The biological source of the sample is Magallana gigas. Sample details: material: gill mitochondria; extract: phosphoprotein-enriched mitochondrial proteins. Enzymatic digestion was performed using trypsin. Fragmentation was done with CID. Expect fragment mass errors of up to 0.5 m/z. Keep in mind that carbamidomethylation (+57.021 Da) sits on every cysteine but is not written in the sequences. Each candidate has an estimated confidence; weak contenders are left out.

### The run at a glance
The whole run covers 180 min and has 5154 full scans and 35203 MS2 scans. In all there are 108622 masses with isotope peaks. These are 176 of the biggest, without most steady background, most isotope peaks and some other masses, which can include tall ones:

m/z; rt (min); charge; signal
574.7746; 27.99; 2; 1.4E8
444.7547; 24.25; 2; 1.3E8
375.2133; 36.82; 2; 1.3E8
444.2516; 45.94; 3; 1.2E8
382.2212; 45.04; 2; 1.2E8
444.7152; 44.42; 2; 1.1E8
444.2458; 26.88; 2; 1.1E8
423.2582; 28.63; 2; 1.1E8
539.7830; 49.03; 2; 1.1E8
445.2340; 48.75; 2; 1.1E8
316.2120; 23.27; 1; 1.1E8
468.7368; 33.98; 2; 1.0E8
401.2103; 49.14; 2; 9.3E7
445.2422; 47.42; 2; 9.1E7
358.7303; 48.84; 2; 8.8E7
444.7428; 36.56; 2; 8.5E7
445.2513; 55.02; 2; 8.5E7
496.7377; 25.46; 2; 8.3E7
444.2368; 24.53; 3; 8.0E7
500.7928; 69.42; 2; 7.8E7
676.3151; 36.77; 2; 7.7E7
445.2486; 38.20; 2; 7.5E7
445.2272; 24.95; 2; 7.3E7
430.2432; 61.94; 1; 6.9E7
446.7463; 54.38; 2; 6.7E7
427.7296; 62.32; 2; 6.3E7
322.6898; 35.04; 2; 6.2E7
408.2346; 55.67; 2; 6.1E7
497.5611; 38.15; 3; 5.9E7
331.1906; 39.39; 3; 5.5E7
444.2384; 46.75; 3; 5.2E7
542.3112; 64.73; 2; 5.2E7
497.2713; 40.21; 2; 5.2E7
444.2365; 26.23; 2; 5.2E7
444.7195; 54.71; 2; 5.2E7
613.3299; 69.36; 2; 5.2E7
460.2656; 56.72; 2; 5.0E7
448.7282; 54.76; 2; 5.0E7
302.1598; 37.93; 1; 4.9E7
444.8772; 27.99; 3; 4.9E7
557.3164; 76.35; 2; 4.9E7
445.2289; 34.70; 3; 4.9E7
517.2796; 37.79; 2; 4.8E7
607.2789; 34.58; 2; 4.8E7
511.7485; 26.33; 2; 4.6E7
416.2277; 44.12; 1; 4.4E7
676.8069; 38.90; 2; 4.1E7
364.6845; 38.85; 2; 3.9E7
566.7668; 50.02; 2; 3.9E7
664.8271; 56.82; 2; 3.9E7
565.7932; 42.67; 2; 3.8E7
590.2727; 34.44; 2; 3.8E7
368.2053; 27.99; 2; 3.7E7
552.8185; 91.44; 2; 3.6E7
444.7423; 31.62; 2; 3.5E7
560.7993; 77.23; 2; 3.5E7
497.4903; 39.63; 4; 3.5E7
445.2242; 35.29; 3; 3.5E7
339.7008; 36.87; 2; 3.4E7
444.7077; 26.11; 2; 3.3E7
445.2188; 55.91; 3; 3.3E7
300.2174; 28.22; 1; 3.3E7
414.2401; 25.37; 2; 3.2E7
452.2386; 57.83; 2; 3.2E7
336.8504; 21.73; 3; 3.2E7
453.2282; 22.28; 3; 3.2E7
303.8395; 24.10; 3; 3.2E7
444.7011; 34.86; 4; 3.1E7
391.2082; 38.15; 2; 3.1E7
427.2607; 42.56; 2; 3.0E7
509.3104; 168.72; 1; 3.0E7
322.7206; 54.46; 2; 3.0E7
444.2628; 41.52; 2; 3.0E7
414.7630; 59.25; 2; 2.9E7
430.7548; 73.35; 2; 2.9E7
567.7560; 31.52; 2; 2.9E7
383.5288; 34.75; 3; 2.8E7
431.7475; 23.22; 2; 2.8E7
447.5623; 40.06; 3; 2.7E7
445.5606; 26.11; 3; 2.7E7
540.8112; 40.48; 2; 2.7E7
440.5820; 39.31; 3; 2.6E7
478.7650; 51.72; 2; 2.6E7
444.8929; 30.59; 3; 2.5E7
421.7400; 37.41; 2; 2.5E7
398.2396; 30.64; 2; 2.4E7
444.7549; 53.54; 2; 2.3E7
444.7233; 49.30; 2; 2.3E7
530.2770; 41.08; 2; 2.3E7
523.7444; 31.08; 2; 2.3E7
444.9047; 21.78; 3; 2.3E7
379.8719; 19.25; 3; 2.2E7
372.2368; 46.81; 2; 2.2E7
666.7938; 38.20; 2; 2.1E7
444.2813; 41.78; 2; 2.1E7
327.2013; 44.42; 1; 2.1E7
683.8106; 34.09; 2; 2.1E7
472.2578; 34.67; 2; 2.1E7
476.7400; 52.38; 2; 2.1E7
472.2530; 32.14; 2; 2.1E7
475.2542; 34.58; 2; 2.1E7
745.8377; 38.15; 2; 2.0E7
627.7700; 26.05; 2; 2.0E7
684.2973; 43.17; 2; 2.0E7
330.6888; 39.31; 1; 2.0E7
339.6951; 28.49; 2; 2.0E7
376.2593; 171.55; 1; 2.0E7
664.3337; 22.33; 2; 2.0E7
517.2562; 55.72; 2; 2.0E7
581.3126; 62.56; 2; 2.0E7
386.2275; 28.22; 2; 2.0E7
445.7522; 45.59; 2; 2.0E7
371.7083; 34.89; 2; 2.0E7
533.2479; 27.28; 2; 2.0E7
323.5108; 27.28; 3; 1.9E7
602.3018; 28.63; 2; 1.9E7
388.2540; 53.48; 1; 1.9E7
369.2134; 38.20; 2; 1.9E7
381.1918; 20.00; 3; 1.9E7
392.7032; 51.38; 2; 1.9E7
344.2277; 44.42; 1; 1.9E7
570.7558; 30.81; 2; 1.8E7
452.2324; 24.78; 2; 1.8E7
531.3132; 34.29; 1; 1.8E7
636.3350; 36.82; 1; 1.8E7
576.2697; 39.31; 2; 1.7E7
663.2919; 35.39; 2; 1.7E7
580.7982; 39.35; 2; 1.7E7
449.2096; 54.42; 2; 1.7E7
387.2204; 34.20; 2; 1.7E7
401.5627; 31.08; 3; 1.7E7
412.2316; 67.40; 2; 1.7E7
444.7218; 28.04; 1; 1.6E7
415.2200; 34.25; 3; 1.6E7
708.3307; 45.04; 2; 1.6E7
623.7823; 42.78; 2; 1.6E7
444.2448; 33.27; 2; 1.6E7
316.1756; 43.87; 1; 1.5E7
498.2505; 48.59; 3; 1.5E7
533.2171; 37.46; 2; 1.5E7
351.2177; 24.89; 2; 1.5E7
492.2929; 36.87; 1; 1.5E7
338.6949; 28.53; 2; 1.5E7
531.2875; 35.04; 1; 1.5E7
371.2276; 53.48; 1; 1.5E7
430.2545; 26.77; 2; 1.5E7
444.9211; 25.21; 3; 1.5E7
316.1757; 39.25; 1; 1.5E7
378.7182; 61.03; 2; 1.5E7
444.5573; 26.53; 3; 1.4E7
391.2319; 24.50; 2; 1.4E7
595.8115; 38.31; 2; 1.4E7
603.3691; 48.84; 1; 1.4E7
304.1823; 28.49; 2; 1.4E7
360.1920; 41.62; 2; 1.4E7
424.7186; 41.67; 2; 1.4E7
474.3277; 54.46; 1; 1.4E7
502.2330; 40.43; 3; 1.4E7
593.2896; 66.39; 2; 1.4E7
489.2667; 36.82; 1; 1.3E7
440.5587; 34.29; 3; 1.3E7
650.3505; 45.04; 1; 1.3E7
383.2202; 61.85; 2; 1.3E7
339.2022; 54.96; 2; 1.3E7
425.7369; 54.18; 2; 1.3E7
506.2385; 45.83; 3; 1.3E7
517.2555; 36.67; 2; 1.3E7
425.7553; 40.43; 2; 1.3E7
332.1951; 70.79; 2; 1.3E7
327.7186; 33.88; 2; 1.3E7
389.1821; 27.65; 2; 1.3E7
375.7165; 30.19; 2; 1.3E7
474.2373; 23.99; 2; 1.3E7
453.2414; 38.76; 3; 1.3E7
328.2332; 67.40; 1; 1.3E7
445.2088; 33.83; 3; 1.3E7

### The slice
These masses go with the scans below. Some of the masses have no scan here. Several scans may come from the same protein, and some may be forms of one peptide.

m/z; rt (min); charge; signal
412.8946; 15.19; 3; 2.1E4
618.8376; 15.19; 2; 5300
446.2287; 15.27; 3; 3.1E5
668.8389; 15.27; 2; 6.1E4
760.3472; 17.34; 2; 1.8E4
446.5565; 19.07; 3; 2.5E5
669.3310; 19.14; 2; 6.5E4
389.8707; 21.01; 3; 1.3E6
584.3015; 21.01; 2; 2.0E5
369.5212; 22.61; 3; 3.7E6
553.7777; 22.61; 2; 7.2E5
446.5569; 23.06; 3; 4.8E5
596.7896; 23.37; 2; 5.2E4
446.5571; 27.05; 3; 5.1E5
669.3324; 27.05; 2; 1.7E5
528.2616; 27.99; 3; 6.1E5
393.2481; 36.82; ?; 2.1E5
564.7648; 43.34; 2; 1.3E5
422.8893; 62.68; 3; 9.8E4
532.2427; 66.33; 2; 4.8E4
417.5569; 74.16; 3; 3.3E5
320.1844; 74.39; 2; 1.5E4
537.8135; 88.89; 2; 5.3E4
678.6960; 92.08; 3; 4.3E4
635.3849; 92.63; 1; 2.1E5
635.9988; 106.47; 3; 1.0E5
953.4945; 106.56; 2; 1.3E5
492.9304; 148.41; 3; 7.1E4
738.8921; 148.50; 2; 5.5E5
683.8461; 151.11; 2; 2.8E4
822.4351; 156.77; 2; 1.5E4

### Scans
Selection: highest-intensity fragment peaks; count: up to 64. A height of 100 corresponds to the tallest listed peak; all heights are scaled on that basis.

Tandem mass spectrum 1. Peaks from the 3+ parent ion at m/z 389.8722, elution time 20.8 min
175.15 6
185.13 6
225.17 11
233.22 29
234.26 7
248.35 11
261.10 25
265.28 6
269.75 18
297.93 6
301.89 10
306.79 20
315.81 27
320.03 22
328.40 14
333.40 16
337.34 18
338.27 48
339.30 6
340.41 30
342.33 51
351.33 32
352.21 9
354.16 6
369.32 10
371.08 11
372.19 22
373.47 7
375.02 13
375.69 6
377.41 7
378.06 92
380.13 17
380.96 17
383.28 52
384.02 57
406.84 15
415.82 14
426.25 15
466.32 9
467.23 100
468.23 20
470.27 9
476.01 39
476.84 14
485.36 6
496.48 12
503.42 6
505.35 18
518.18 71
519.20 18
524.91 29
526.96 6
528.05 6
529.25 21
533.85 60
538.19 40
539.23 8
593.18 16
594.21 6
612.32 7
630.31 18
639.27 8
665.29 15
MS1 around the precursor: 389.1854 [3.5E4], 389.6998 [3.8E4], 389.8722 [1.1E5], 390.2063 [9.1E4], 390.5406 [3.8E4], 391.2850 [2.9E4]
Marked peaks:
175.15 y_1 +R
338.27 y_2 +Y
467.23 y_3 +E
538.19 y_4 +A
269.75 y_4 2+
639.27 y_5 +T
505.35 y_8 2+ +KLE
533.85 y_9 2+ +G
529.25 b_5
265.28 b_5 2+
630.31 b_6 +T
315.81 b_6 2+
351.33 b_7 2+ +A
415.82 b_8 2+ +E
375.69 y_6-H2O 2+
612.32 b_6-H2O
306.79 b_6-H2O 2+
342.33 b_7-H2O 2+
406.84 b_8-H2O 2+
372.19 a_4
384.02 precursor-H2O 3+
468.23 y_3 13C
539.23 y_4 13C
Best candidate: TGKLETAEYR 99%
Source protein: procollagen-proline 4-dioxygenase (A0A8W8ILA0, Magallana gigas)

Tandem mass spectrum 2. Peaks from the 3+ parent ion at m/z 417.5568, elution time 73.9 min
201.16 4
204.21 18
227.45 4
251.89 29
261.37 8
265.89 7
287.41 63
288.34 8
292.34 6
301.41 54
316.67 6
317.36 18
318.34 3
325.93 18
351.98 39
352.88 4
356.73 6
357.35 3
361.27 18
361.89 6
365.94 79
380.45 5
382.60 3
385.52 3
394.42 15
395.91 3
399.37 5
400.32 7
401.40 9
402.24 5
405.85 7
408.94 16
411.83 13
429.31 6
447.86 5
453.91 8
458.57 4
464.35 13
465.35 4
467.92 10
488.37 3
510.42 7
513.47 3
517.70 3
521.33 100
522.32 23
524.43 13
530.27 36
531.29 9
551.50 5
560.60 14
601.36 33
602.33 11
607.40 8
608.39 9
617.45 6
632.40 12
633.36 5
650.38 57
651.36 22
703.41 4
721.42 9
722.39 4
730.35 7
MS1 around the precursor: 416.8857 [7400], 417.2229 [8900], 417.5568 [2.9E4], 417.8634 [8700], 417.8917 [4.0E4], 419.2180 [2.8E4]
Marked peaks:
204.21 y_2 +GK
464.35 y_4 +FL
521.33 y_5 +G
261.37 y_5 2+
650.38 y_6 +E
325.93 y_6 2+
721.42 y_7 +A
361.27 y_7 2+
560.60 y_10 2+ +REI
530.27 b_4
601.36 b_5 +A
301.41 b_5 2+
730.35 b_6 +E
365.94 b_6 2+
394.42 b_7 2+ +G
467.92 b_8 2+ +F
524.43 b_9 2+ +L
632.40 y_6-H2O
408.94 y_8-H2O 2+
317.36 y_3 or y_6-NH3 2+
411.83 precursor-H2O 3+
465.35 y_4 13C
522.32 y_5 13C
531.29 b_4 13C
602.33 b_5 13C
651.36 y_6 13C
722.39 y_7 13C
Best candidate: MREIAEGFLGK 99%
Source protein: Endoplasmic reticulum chaperone BIP (GRP78, Q75W49, Magallana gigas)

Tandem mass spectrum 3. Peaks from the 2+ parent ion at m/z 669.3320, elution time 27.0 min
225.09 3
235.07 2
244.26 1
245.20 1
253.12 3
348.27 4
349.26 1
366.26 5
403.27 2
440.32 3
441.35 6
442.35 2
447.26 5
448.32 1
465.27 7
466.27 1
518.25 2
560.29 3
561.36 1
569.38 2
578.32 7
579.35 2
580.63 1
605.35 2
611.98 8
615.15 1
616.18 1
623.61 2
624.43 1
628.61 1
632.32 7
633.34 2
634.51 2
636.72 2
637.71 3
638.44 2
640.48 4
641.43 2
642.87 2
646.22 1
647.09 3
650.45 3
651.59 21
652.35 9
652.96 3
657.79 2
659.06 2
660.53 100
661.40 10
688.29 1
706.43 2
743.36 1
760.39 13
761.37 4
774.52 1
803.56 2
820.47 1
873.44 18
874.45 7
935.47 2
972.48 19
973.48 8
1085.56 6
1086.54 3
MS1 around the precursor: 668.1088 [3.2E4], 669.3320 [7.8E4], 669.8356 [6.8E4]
Marked peaks:
403.27 y_3 +NNR
518.25 y_4 +D
632.32 y_5 +N
760.39 y_6 +Q
873.44 y_7 +I
972.48 y_8 +V
1085.56 y_9 +I
611.98 y_10 2+ +H
253.12 b_2 +N[+0.9840]H
366.26 b_3 +I
465.27 b_4 +V
578.32 b_5 +I
706.43 b_6 +Q
820.47 b_7 +N
935.47 b_8 +D
348.27 b_3-H2O
447.26 b_4-H2O
560.29 b_5-H2O
803.56 b_7-NH3
225.09 a_2
660.53 precursor-H2O 2+
466.27 b_4 13C
579.35 b_5 13C
633.34 y_5 13C
761.37 y_6 13C
874.45 y_7 13C
973.48 y_8 13C
1086.54 y_9 13C
Best candidate: N[+0.9840]HIVIQNDNNR 95%
Source protein: Endoplasmic reticulum chaperone BIP (GRP78, Q75W49, Magallana gigas)

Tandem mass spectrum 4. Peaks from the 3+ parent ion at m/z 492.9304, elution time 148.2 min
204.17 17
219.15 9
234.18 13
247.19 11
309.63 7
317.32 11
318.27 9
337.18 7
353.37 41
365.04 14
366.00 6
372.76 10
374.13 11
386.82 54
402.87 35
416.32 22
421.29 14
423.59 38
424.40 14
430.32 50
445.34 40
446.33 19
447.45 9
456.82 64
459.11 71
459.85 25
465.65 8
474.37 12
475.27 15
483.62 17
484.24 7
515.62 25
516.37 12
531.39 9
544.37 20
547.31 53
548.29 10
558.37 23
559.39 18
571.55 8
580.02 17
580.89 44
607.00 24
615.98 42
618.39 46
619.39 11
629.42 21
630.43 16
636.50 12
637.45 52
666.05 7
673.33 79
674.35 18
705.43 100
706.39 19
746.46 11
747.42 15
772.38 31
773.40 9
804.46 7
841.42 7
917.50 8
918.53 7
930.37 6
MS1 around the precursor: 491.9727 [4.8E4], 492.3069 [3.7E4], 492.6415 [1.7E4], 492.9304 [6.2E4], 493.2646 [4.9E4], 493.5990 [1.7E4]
Marked peaks:
204.17 y_2 +GK
317.32 y_3 +L
416.32 y_4 +V
547.31 y_5 +M
618.39 y_6 +A
309.63 y_6 2+
705.43 y_7 +S
353.37 y_7 2+
804.46 y_8 +V
402.87 y_8 2+
615.98 y_12 2+
247.19 b_2 +VF
544.37 b_5 +APE
673.33 b_6 +E
337.18 b_6 2+
772.38 b_7 +V
386.82 b_7 2+
430.32 b_8 2+ +S
930.37 b_9 +A
531.39 b_10 2+ +M
637.45 b_12 2+ +VL
666.05 b_13 2+ +G
841.42 b_8-H2O
421.29 b_8-H2O 2+
456.82 b_9-H2O 2+
219.15 a_2
548.29 y_5 13C
619.39 y_6 13C
674.35 b_6 13C
706.39 y_7 13C
773.40 b_7 13C
Best candidate: VFAPEEVSAMVLGK 99%
Source protein: Endoplasmic reticulum chaperone BIP (GRP78, Q75W49, Magallana gigas)

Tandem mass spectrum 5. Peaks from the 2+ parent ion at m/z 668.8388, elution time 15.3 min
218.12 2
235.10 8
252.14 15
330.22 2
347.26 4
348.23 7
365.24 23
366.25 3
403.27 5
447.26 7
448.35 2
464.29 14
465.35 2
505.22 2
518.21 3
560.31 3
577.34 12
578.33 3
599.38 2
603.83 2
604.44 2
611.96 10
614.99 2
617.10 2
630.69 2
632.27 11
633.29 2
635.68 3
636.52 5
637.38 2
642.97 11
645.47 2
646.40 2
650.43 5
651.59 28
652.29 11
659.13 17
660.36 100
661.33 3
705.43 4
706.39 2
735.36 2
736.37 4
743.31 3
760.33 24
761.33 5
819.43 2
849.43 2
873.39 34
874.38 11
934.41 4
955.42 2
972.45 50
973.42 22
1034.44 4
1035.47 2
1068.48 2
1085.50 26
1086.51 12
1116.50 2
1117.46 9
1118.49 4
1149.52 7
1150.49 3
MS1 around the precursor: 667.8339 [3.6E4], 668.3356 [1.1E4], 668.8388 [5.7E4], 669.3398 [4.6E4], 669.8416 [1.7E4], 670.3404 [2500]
Compared with scan 3, the neutral mass is about 0.99 Da lighter. The peaks in common include that scan's y_3, y_4, y_5, y_6, y_7, y_8, y_9 and y_10 2+.
Marked peaks:
403.27 y_3 +NNR
518.21 y_4 +D
632.27 y_5 +N
760.33 y_6 +Q
873.39 y_7 +I
972.45 y_8 +V
1085.50 y_9 +I
611.96 y_10 2+ +H
252.14 b_2 +NH
365.24 b_3 +I
464.29 b_4 +V
577.34 b_5 +I
705.43 b_6 +Q
819.43 b_7 +N
934.41 b_8 +D
743.31 y_6-NH3
955.42 y_8-NH3
235.10 b_2-NH3
347.26 b_3-H2O
348.23 b_3-NH3
447.26 b_4-NH3
560.31 b_5-NH3
366.25 b_3 13C
448.35 b_4-NH3 13C
465.35 b_4 13C
578.33 b_5 13C
633.29 y_5 13C
706.39 b_6 13C
761.33 y_6 13C
874.38 y_7 13C
973.42 y_8 13C
1086.51 y_9 13C
Best candidate: NHIVIQNDNNR 99%
Source protein: Endoplasmic reticulum chaperone BIP (GRP78, Q75W49, Magallana gigas)

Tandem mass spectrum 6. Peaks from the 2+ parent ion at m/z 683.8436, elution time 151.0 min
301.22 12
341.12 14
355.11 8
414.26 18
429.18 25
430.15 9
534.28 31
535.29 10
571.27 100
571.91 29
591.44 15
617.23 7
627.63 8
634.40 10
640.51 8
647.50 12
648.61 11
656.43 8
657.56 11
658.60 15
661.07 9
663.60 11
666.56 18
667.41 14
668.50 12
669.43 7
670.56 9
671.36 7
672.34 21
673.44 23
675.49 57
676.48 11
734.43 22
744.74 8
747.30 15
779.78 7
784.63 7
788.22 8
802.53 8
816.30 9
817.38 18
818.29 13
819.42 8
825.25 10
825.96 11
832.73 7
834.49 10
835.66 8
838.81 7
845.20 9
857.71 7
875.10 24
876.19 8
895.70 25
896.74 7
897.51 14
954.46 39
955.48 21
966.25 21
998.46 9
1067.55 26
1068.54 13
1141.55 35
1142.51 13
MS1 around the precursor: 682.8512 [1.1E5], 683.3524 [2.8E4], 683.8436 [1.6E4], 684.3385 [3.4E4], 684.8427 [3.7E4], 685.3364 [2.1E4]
Marked peaks: nothing assigned
Best candidate: no peptide assigned

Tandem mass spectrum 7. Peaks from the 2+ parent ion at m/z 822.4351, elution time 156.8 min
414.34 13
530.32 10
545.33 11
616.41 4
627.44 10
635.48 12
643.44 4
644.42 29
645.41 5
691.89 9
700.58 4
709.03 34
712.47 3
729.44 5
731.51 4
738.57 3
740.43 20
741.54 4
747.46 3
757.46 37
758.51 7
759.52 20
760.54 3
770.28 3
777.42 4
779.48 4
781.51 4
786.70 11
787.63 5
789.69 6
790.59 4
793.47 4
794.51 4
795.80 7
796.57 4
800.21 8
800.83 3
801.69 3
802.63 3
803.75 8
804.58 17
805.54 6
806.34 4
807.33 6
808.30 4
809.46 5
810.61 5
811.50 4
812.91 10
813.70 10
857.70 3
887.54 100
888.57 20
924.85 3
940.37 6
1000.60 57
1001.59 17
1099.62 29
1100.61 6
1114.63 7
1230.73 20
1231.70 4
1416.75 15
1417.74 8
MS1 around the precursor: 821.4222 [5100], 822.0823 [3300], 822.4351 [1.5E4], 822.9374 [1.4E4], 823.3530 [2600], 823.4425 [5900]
Marked peaks:
530.32 y_4
643.44 y_5 +I
887.54 y_7 +PF
1000.60 y_8 +L
1099.62 y_9 +V
1230.73 y_10 +M
1416.75 y_11 +W
709.03 y_11 2+
414.34 b_3 +NIW
545.33 b_4 +M
644.42 b_5 +V
757.46 b_6 +L
1001.59 b_8 +PF
1114.63 b_9 +I
627.44 b_5-NH3
740.43 b_6-NH3
616.41 a_5
729.44 a_6
813.70 precursor-H2O 2+
645.41 b_5 13C
741.54 b_6-NH3 13C
758.51 b_6 13C
888.57 y_7 13C
1100.61 y_9 13C
1231.70 y_10 13C
1417.74 y_11 13C
Best candidate: NIWMVLPFIGYYK 99%
Source protein: Cytochrome b-c1 complex subunit 8 (CGI_10009262, K1P6H2, Magallana gigas)

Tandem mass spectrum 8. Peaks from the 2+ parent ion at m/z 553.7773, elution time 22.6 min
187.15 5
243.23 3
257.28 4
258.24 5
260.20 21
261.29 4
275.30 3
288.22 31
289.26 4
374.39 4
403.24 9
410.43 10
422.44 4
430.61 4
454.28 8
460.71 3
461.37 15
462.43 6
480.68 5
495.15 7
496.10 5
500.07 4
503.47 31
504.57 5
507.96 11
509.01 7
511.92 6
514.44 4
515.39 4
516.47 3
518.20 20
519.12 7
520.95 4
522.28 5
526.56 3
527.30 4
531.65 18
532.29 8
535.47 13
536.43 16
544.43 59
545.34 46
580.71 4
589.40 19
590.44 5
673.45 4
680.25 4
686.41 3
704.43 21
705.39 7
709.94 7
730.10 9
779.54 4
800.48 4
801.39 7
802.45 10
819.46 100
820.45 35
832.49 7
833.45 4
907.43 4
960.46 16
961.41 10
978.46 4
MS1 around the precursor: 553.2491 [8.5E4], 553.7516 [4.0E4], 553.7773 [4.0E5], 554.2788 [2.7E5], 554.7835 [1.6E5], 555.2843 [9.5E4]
Marked peaks:
275.30 y_2 +QK
374.39 y_3 +V
461.37 y_4 +S
589.40 y_5 +K
704.43 y_6 +D
819.46 y_7 +D
410.43 y_7 2+
503.47 y_8 2+ +W
288.22 b_2 +TW
403.24 b_3 +D
518.20 b_4 +D
832.49 b_7 +KSV
960.46 b_8 +Q
257.28 y_2-H2O
258.24 y_2-NH3
686.41 y_6-H2O
801.39 y_7-H2O
802.45 y_7-NH3
260.20 a_2
544.43 precursor-H2O 2+
462.43 y_4 13C
519.12 b_4 13C
590.44 y_5 13C
820.45 y_7 13C
833.45 b_7 13C
961.41 b_8 13C
Best candidate: TWDDKSVQK 99%
Source protein: Endoplasmic reticulum chaperone BIP (GRP78, Q75W49, Magallana gigas)

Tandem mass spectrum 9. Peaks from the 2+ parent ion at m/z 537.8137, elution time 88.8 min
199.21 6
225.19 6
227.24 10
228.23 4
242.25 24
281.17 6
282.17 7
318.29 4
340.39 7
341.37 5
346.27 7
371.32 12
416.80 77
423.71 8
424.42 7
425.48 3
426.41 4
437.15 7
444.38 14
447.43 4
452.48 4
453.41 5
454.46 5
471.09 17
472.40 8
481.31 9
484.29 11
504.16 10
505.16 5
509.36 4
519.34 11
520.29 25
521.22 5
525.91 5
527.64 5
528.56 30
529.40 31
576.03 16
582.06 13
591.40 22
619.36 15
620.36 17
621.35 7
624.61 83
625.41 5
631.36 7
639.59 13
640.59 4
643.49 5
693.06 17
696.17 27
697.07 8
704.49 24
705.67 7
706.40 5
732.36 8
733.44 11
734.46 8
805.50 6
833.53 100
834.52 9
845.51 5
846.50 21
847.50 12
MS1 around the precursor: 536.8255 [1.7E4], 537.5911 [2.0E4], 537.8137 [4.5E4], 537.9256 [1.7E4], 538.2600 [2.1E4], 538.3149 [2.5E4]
Marked peaks:
444.38 y_4
591.40 y_5 +F
704.49 y_6 +I
833.53 y_7 +E
481.31 y_8 2+ +Q
371.32 b_3 +LQE
484.29 b_4 +I
631.36 b_5 +F
426.41 y_4-H2O
225.19 b_2-NH3
242.25 b_2 or y_2-H2O
705.67 y_6 13C
834.52 y_7 13C
Best candidate: LQEIFPSIK 99%
Source protein: Coatomer subunit beta (A0A8W8JHC3, Magallana gigas)

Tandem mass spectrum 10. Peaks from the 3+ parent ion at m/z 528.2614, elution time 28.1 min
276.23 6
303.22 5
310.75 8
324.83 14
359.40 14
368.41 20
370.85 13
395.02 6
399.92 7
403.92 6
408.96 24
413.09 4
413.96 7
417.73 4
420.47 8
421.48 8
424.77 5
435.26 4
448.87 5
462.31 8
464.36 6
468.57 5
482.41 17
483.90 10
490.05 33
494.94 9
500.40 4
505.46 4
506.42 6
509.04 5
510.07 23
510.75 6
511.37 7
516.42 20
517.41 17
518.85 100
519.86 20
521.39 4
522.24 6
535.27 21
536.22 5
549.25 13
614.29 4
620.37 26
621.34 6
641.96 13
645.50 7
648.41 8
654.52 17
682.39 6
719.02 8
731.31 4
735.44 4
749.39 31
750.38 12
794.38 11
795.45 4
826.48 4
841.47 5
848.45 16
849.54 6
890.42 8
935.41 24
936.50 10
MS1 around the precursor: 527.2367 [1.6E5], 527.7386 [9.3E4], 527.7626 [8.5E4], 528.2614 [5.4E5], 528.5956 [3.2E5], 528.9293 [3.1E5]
Marked peaks:
276.23 y_2 +EK
462.31 y_4 +GE
549.25 y_5 +S
749.39 y_7 +EA
848.45 y_8 +V
424.77 y_8 2+
935.41 y_9 +S
641.96 y_12 2+ +PHI
490.05 y_14 3+ +GK
535.27 b_5
648.41 b_6 +I
324.83 b_6 2+
735.44 b_7 +S
368.41 b_7 2+
417.73 b_8 2+ +V
482.41 b_9 2+ +E
654.52 b_13 2+
719.02 b_14 2+ +E
731.31 y_7-H2O
359.40 b_7-H2O 2+
408.96 b_8-H2O 2+
620.37 y_6 or a_6
536.22 b_5 13C
750.38 y_7 13C
849.54 y_8 13C
936.50 y_9 13C
Best candidate: N[+0.9840]GKPHISVEASGEEK 95%
Source protein: Endoplasmic reticulum chaperone BIP (GRP78, Q75W49, Magallana gigas)

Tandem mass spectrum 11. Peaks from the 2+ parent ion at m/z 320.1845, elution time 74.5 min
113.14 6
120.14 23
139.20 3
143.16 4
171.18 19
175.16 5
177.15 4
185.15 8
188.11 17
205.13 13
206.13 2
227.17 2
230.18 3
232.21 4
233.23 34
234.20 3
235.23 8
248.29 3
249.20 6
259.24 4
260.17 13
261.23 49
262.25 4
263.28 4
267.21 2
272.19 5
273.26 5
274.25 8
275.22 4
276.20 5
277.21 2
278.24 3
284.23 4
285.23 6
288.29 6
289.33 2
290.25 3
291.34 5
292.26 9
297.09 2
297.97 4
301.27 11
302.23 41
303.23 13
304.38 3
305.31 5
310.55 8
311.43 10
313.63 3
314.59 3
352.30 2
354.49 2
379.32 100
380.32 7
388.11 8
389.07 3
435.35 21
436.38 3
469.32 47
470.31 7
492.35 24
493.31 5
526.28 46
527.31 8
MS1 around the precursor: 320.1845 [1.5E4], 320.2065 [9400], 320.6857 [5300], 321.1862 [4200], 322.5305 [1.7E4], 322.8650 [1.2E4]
Marked peaks: nothing assigned
Best candidate: no confident match

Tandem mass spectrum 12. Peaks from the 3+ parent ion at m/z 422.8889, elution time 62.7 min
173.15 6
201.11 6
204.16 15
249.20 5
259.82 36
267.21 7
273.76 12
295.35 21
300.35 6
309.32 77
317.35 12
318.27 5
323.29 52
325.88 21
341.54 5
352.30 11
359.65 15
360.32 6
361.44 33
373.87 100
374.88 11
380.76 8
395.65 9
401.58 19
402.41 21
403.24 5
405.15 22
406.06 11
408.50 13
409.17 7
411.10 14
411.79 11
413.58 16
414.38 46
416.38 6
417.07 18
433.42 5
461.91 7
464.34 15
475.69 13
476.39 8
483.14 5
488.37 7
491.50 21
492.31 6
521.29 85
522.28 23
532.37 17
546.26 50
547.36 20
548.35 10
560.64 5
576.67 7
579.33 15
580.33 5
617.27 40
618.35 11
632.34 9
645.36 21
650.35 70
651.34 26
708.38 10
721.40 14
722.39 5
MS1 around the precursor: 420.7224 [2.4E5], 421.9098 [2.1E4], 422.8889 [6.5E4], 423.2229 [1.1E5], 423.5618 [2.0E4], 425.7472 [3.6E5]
Relative to scan 2, this peptide measures about 16.00 Da heavier. Recurring here: scan 2's y_2, y_4, y_5, y_6, y_6 2+, y_7 and y_7 2+. Moved by the same mass, divided by the ion's charge: that scan's b_4 to 546.26, b_5 to 617.27, b_5 2+ to 309.32, b_6 2+ to 373.87, b_7 2+ to 402.41.
Marked peaks:
204.16 y_2 +GK
464.34 y_4 +FL
521.29 y_5 +G
650.35 y_6 +E
325.88 y_6 2+
721.40 y_7 +A
361.44 y_7 2+
546.26 b_4
273.76 b_4 2+
617.27 b_5 +A
309.32 b_5 2+
373.87 b_6 2+ +E
402.41 b_7 2+ +G
475.69 b_8 2+ +F
532.37 b_9 2+ +L
405.15 a_3
317.35 y_3 or y_6-NH3 2+
522.28 y_5 13C
547.36 b_4 13C
618.35 b_5 13C
651.34 y_6 13C
722.39 y_7 13C
Best candidate: M[+15.9949]REIAEGFLGK 99%
Source protein: Endoplasmic reticulum chaperone BIP (GRP78, Q75W49, Magallana gigas)

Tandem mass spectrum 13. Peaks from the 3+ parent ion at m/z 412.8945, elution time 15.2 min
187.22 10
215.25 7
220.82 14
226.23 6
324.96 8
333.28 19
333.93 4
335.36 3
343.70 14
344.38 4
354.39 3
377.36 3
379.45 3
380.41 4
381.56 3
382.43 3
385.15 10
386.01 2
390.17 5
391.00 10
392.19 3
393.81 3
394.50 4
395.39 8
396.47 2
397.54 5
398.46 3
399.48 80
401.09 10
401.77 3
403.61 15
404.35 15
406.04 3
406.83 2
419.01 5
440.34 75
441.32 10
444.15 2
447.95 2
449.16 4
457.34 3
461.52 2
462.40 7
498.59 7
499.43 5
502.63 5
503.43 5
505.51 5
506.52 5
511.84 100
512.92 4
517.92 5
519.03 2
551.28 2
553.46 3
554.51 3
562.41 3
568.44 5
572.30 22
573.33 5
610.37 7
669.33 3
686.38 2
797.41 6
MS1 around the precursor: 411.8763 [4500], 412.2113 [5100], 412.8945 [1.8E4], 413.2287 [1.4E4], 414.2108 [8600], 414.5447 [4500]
Marked peaks:
440.34 y_4
220.82 y_4 2+
568.44 y_5 +Q
333.28 y_6 2+ +P
391.00 y_7 2+ +D
457.34 b_4
572.30 b_5 +D
669.33 b_6 +P
797.41 b_7 +Q
399.48 b_7 2+
441.32 y_4 13C
573.33 b_5 13C
Best candidate: KLSQDPQPPAR 99%
Source protein: Vesicle-trafficking protein SEC22b (A0A8W8L871, Magallana gigas)

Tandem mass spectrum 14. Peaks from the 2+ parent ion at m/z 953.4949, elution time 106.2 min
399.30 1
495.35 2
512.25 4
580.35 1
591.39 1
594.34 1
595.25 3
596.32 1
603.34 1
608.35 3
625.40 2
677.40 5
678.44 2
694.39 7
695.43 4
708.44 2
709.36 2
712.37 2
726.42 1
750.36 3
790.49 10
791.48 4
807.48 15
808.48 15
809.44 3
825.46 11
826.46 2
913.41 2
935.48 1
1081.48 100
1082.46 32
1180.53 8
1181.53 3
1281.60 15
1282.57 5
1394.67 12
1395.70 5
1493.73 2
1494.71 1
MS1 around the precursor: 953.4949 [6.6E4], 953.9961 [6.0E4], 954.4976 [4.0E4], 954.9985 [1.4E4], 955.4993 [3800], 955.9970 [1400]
Marked peaks:
603.34 y_5
750.36 y_6 +F
913.41 y_7 +Y
1081.48 y_9 +PA
1180.53 y_10 +V
1281.60 y_11 +T
1394.67 y_12 +I
1493.73 y_13 +V
512.25 b_5
726.42 b_7 +IT
825.46 b_8 +V
495.35 b_5-NH3
608.35 b_6-NH3
709.36 b_7-NH3
807.48 b_8-H2O
826.46 b_8 13C
1082.46 y_9 13C
1181.53 y_10 13C
1282.57 y_11 13C
1395.70 y_12 13C
1494.71 y_13 13C
Best candidate: INNAVITVPAYFNDAQR 99%
Source protein: Endoplasmic reticulum chaperone BIP (GRP78, Q75W49, Magallana gigas)

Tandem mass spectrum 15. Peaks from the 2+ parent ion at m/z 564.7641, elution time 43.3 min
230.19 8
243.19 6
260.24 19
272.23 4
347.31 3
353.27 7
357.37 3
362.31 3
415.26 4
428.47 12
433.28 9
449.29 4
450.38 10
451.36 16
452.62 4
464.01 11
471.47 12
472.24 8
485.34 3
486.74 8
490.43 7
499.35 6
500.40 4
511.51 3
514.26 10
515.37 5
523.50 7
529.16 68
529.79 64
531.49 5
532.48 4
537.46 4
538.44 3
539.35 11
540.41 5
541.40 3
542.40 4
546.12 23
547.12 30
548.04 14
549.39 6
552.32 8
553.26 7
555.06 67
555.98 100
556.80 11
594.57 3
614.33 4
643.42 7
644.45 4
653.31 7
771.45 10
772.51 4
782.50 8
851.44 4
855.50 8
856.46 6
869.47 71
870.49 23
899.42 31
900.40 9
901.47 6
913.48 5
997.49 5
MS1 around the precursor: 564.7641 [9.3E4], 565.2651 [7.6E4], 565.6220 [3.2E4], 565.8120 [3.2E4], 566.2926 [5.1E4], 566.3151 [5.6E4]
Marked peaks:
653.31 y_5
782.50 y_6 +E
869.47 y_7 +S
997.49 y_8 +Q
347.31 b_3 +MQS
260.24 y_2 or b_2
555.98 precursor-H2O 2+
870.49 y_7 13C
Best candidate: MQSEYTELK 99%
Source protein: Uncharacterized protein (A0A8W8MDK8, Magallana gigas)

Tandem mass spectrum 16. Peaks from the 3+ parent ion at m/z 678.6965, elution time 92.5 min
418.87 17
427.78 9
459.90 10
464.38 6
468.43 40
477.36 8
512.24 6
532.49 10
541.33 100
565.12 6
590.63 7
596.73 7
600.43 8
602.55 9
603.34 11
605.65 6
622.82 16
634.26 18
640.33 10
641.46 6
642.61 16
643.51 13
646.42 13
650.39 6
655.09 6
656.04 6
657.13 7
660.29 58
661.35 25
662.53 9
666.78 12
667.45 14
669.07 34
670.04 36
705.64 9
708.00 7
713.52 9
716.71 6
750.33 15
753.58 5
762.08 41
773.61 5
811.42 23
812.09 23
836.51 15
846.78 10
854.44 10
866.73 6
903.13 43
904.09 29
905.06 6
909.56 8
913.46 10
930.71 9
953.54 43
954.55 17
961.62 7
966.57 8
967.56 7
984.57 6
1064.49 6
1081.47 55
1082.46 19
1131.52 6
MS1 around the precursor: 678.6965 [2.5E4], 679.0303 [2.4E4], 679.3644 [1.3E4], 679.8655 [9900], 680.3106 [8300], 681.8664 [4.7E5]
Compared with scan 14, this peptide measures about 128.09 Da heavier. The peaks in common include that scan's y_5, y_6, y_7 and y_9. Moved by the same mass: that scan's b_5 to 640.33 (b_6 here), b_7 to 854.44 (b_8 here).
Marked peaks:
603.34 y_5
750.33 y_6 +F
913.46 y_7 +Y
984.57 y_8 +A
1081.47 y_9 +P
640.33 b_6
753.58 b_7 +I
854.44 b_8 +T
427.78 b_8 2+
477.36 b_9 2+ +V
773.61 b_14 2+
866.73 b_16 2+ +DA
930.71 b_17 2+ +Q
966.57 y_8-H2O
1064.49 y_9-NH3
836.51 b_8-H2O
468.43 b_9-H2O 2+
541.33 b_5 or y_9 2+
953.54 b_9 or y_17 2+
1082.46 y_9 13C
Best candidate: KINNAVITVPAYFNDAQR 99%
Source protein: Endoplasmic reticulum chaperone BIP (GRP78, Q75W49, Magallana gigas)

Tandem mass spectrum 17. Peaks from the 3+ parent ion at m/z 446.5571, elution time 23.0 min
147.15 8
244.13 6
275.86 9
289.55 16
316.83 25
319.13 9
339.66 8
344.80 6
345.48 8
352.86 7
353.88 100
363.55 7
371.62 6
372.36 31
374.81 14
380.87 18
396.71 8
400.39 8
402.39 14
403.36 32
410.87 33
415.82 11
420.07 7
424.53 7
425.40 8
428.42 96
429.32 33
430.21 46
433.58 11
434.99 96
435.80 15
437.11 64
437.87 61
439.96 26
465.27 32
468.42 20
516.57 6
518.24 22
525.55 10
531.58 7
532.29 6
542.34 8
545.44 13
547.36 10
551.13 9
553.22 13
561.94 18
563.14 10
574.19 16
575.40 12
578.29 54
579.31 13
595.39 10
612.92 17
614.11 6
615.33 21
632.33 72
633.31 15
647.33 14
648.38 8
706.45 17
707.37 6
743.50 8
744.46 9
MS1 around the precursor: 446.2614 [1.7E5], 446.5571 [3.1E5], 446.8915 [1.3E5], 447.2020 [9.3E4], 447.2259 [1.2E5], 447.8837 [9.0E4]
The same neutral mass as scan 3, in a different charge state, but 4 min earlier. The peaks in common include that scan's b_4, b_5, b_6, y_3, y_4 and y_5.
Marked peaks:
403.36 y_3 +NNR
518.24 y_4 +D
632.33 y_5 +N
316.83 y_5 2+
380.87 y_6 2+ +Q
437.11 y_7 2+ +I
465.27 b_4
578.29 b_5 +I
706.45 b_6 +Q
353.88 b_6 2+
410.87 b_7 2+ +N
468.42 b_8 2+ +D
525.55 b_9 2+ +N
615.33 y_5-NH3
344.80 b_6-H2O 2+
579.31 b_5 13C
633.31 y_5 13C
707.37 b_6 13C
Best candidate: N[+0.9840]HIVIQNDNNR 95%
Source protein: Endoplasmic reticulum chaperone BIP (GRP78, Q75W49, Magallana gigas)

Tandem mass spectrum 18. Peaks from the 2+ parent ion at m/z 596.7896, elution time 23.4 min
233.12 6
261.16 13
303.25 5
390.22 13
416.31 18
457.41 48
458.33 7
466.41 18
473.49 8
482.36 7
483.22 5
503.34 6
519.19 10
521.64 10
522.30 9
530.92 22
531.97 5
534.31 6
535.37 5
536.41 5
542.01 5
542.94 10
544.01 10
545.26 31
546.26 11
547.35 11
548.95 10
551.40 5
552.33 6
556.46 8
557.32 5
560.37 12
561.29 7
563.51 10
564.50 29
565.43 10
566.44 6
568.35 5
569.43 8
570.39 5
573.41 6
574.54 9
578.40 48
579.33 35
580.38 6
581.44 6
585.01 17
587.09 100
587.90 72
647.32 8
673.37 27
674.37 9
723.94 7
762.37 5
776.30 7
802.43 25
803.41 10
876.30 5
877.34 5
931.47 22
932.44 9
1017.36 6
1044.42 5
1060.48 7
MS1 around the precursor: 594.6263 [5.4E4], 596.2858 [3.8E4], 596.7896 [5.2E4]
Marked peaks:
303.25 y_2 +QR
416.31 y_3 +L
545.26 y_4 +E
673.37 y_5 +K
802.43 y_6 +E
931.47 y_7 +E
466.41 y_7 2+
1060.48 y_8 +E
530.92 y_8 2+
261.16 b_2 +ME
390.22 b_3 +E
519.19 b_4 +E
647.32 b_5 +K
776.30 b_6 +E
1017.36 b_8 +LQ
457.41 y_7-H2O 2+
233.12 a_2
587.09 precursor-H2O 2+
546.26 y_4 13C
674.37 y_5 13C
803.41 y_6 13C
932.44 y_7 13C
Best candidate: MEEEKELQR via the M+1 peak 99%
Source protein: Coatomer subunit beta (A0A8W8JHC3, Magallana gigas)

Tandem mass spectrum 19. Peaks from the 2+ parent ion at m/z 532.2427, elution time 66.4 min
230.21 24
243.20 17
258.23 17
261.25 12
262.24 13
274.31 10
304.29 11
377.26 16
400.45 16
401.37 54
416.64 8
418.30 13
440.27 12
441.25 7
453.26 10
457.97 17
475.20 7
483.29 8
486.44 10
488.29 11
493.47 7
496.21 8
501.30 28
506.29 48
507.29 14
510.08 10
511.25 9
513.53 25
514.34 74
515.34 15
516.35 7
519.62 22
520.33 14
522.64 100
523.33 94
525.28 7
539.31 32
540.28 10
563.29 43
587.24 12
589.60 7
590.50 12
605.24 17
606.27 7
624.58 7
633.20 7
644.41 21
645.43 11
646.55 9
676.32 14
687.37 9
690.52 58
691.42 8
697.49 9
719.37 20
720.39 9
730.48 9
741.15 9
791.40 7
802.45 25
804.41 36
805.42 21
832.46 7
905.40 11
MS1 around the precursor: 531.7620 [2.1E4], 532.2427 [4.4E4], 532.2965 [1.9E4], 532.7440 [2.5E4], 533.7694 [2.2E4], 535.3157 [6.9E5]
Marked peaks:
262.24 y_2 +SR
377.26 y_3 +D
563.29 y_4 +W
676.32 y_5 +L
791.40 y_6 +D
905.40 y_7 +N
453.26 y_7 2+
501.30 b_5
687.37 b_6 +W
802.45 b_7 +D
483.29 b_5-H2O
523.33 precursor-H2O 2+
Best candidate: GTNDLWDSR 99%
Source protein: 1,4-alpha-glucan branching enzyme (A0A8W8NB88, Magallana gigas)

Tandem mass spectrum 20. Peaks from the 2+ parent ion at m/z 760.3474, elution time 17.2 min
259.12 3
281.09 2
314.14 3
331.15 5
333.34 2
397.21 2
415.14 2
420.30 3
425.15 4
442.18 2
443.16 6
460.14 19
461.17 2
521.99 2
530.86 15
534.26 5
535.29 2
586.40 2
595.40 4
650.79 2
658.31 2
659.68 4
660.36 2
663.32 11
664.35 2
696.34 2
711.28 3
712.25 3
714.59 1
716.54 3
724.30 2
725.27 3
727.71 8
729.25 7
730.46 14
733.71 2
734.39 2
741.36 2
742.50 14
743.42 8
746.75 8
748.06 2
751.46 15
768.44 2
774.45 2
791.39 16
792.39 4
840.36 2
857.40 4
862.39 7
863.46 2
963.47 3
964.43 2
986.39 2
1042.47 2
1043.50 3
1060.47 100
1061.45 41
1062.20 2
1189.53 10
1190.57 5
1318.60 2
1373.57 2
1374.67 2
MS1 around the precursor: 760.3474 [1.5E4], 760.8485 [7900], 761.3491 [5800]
Marked peaks:
420.30 y_4
534.26 y_5 +N
663.32 y_6 +E
791.39 y_7 +Q
862.39 y_8 +A
963.47 y_9 +T
1060.47 y_10 +P
530.86 y_10 2+
1189.53 y_11 +E
595.40 y_11 2+
331.15 b_3 +SNE
460.14 b_4 +E
658.31 b_6 +PT
729.25 b_7 +A
857.40 b_8 +Q
986.39 b_9 +E
1373.57 b_13
1042.47 y_10-H2O
1043.50 y_10-NH3
650.79 y_12-H2O 2+
314.14 b_3-NH3
442.18 b_4-H2O
443.16 b_4-NH3
711.28 b_7-H2O
712.25 b_7-NH3
840.36 b_8-NH3
751.46 precursor-H2O 2+
461.17 b_4 13C
535.29 y_5 13C
664.35 y_6 13C
792.39 y_7 13C
863.46 y_8 13C
964.43 y_9 13C
1061.45 y_10 13C
1190.57 y_11 13C
1374.67 b_13 13C
Best candidate: SNEEPTAQENSSVK 99%
Source protein: Uncharacterized protein (A0A8W8MDK8, Magallana gigas)

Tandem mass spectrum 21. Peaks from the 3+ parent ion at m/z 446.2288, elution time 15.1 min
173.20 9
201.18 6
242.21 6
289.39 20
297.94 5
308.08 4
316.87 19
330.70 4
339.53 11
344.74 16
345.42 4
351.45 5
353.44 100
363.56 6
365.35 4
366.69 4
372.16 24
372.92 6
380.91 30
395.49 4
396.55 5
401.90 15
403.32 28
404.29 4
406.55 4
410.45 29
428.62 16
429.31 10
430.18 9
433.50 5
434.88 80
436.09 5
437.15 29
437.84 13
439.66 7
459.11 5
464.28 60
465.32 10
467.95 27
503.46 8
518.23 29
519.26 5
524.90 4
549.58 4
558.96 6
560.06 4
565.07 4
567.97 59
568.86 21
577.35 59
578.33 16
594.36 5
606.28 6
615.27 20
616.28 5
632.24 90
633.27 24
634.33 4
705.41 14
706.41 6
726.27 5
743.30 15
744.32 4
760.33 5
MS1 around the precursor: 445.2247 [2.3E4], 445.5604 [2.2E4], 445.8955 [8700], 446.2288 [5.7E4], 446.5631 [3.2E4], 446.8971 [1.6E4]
The same neutral mass as scan 5, at another charge and at about the same time. The peaks in common include scan 5's b_3, b_4, b_5, b_6, y_3, y_4, y_5 and y_6.
Marked peaks:
403.32 y_3 +NNR
518.23 y_4 +D
632.24 y_5 +N
316.87 y_5 2+
760.33 y_6 +Q
380.91 y_6 2+
437.15 y_7 2+ +I
365.35 b_3 +NHI
464.28 b_4 +V
577.35 b_5 +I
289.39 b_5 2+
705.41 b_6 +Q
353.44 b_6 2+
410.45 b_7 2+ +N
467.95 b_8 2+ +D
524.90 b_9 2+ +N
615.27 y_5-NH3
743.30 y_6-NH3
404.29 y_3 13C
465.32 b_4 13C
519.26 y_4 13C
578.33 b_5 13C
616.28 y_5-NH3 13C
633.27 y_5 13C
706.41 b_6 13C
744.32 y_6-NH3 13C
Best candidate: NHIVIQNDNNR 99%
Source protein: Endoplasmic reticulum chaperone BIP (GRP78, Q75W49, Magallana gigas)

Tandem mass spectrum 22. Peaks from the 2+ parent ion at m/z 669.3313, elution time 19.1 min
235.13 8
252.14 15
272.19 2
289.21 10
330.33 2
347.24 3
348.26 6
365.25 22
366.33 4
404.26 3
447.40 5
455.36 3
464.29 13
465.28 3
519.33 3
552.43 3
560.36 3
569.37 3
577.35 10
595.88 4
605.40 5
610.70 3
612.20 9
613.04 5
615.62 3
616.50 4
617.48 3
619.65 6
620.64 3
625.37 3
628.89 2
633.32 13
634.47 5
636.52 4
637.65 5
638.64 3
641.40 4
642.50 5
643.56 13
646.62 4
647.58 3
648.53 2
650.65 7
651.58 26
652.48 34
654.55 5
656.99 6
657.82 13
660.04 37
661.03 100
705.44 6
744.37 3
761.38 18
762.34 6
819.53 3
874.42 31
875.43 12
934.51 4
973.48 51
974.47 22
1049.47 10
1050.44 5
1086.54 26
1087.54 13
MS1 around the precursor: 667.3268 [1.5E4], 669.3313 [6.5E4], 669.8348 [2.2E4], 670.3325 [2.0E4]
Relative to scan 21, this peptide measures about 0.98 Da heavier. Recurring here: scan 21's b_3, b_4, b_5 and b_6.
Marked peaks:
289.21 y_2 +NR
404.26 y_3 +N[+0.9840]
519.33 y_4 +D
633.32 y_5 +N
761.38 y_6 +Q
874.42 y_7 +I
973.48 y_8 +V
1086.54 y_9 +I
612.20 y_10 2+ +H
252.14 b_2 +NH
365.25 b_3 +I
464.29 b_4 +V
577.35 b_5 +I
705.44 b_6 +Q
819.53 b_7 +N
934.51 b_8 +D
1049.47 b_9 +N[+0.9840]
272.19 y_2-NH3
744.37 y_6-NH3
235.13 b_2-NH3
347.24 b_3-H2O
348.26 b_3-NH3
447.40 b_4-NH3
560.36 b_5-NH3
660.04 precursor-H2O 2+
366.33 b_3 13C
465.28 b_4 13C
634.47 y_5 13C
762.34 y_6 13C
875.43 y_7 13C
974.47 y_8 13C
1050.44 b_9 13C
1087.54 y_9 13C
Best candidate: NHIVIQNDN[+0.9840]NR 98%
Source protein: Endoplasmic reticulum chaperone BIP (GRP78, Q75W49, Magallana gigas)

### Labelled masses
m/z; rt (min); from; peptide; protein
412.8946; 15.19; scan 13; KLSQDPQPPAR; Vesicle-trafficking protein SEC22b (A0A8W8L871)
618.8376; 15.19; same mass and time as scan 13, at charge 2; KLSQDPQPPAR; Vesicle-trafficking protein SEC22b (A0A8W8L871)
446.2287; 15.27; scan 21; NHIVIQNDNNR; GRP78
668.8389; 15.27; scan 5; NHIVIQNDNNR; GRP78
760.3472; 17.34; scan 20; SNEEPTAQENSSVK; Uncharacterized protein (A0A8W8MDK8)
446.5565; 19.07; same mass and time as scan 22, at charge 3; NHIVIQNDN[+0.9840]NR; GRP78
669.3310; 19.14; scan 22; NHIVIQNDN[+0.9840]NR; GRP78
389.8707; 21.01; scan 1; TGKLETAEYR; procollagen-proline 4-dioxygenase (A0A8W8ILA0)
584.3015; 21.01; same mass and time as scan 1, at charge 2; TGKLETAEYR; procollagen-proline 4-dioxygenase (A0A8W8ILA0)
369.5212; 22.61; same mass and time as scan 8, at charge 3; TWDDKSVQK; GRP78
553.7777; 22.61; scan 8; TWDDKSVQK; GRP78
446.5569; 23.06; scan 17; N[+0.9840]HIVIQNDNNR; GRP78
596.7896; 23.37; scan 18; MEEEKELQR via the M+1 peak; Coatomer subunit beta (A0A8W8JHC3)
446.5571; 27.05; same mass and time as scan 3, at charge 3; N[+0.9840]HIVIQNDNNR; GRP78
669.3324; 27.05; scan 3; N[+0.9840]HIVIQNDNNR; GRP78
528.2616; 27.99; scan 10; N[+0.9840]GKPHISVEASGEEK; GRP78
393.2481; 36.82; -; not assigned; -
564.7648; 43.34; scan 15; MQSEYTELK; Uncharacterized protein (A0A8W8MDK8)
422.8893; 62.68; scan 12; M[+15.9949]REIAEGFLGK; GRP78
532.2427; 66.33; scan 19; GTNDLWDSR; 1,4-alpha-glucan branching enzyme (A0A8W8NB88)
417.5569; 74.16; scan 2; MREIAEGFLGK; GRP78
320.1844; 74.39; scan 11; not assigned; -
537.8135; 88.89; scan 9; LQEIFPSIK; Coatomer subunit beta (A0A8W8JHC3)
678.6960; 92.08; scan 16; KINNAVITVPAYFNDAQR; GRP78
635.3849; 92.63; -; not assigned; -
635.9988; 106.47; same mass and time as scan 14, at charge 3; INNAVITVPAYFNDAQR; GRP78
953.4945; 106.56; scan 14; INNAVITVPAYFNDAQR; GRP78
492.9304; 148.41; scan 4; VFAPEEVSAMVLGK; GRP78
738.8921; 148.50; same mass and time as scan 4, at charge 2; VFAPEEVSAMVLGK; GRP78
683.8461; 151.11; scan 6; not assigned; -
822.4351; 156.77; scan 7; NIWMVLPFIGYYK; Cytochrome b-c1 complex subunit 8 (K1P6H2)

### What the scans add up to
- Scans 2, 3, 4, 5, 8, 10, 12, 14, 16, 17, 21 and 22: 7 peptides of Endoplasmic reticulum chaperone BIP (GRP78, Q75W49, Magallana gigas). These scans cover residues 108-116, 129-186 and 527-537 of its 661 residues.
- Scans 9 and 18: 2 peptides of Coatomer subunit beta (A0A8W8JHC3, Magallana gigas). These scans cover residues 482-490 and 687-695 of its 994 residues.
- Scans 15 and 20: 2 peptides of Uncharacterized protein (A0A8W8MDK8, Magallana gigas). These scans cover residues 197-205 and 805-818 of its 854 residues.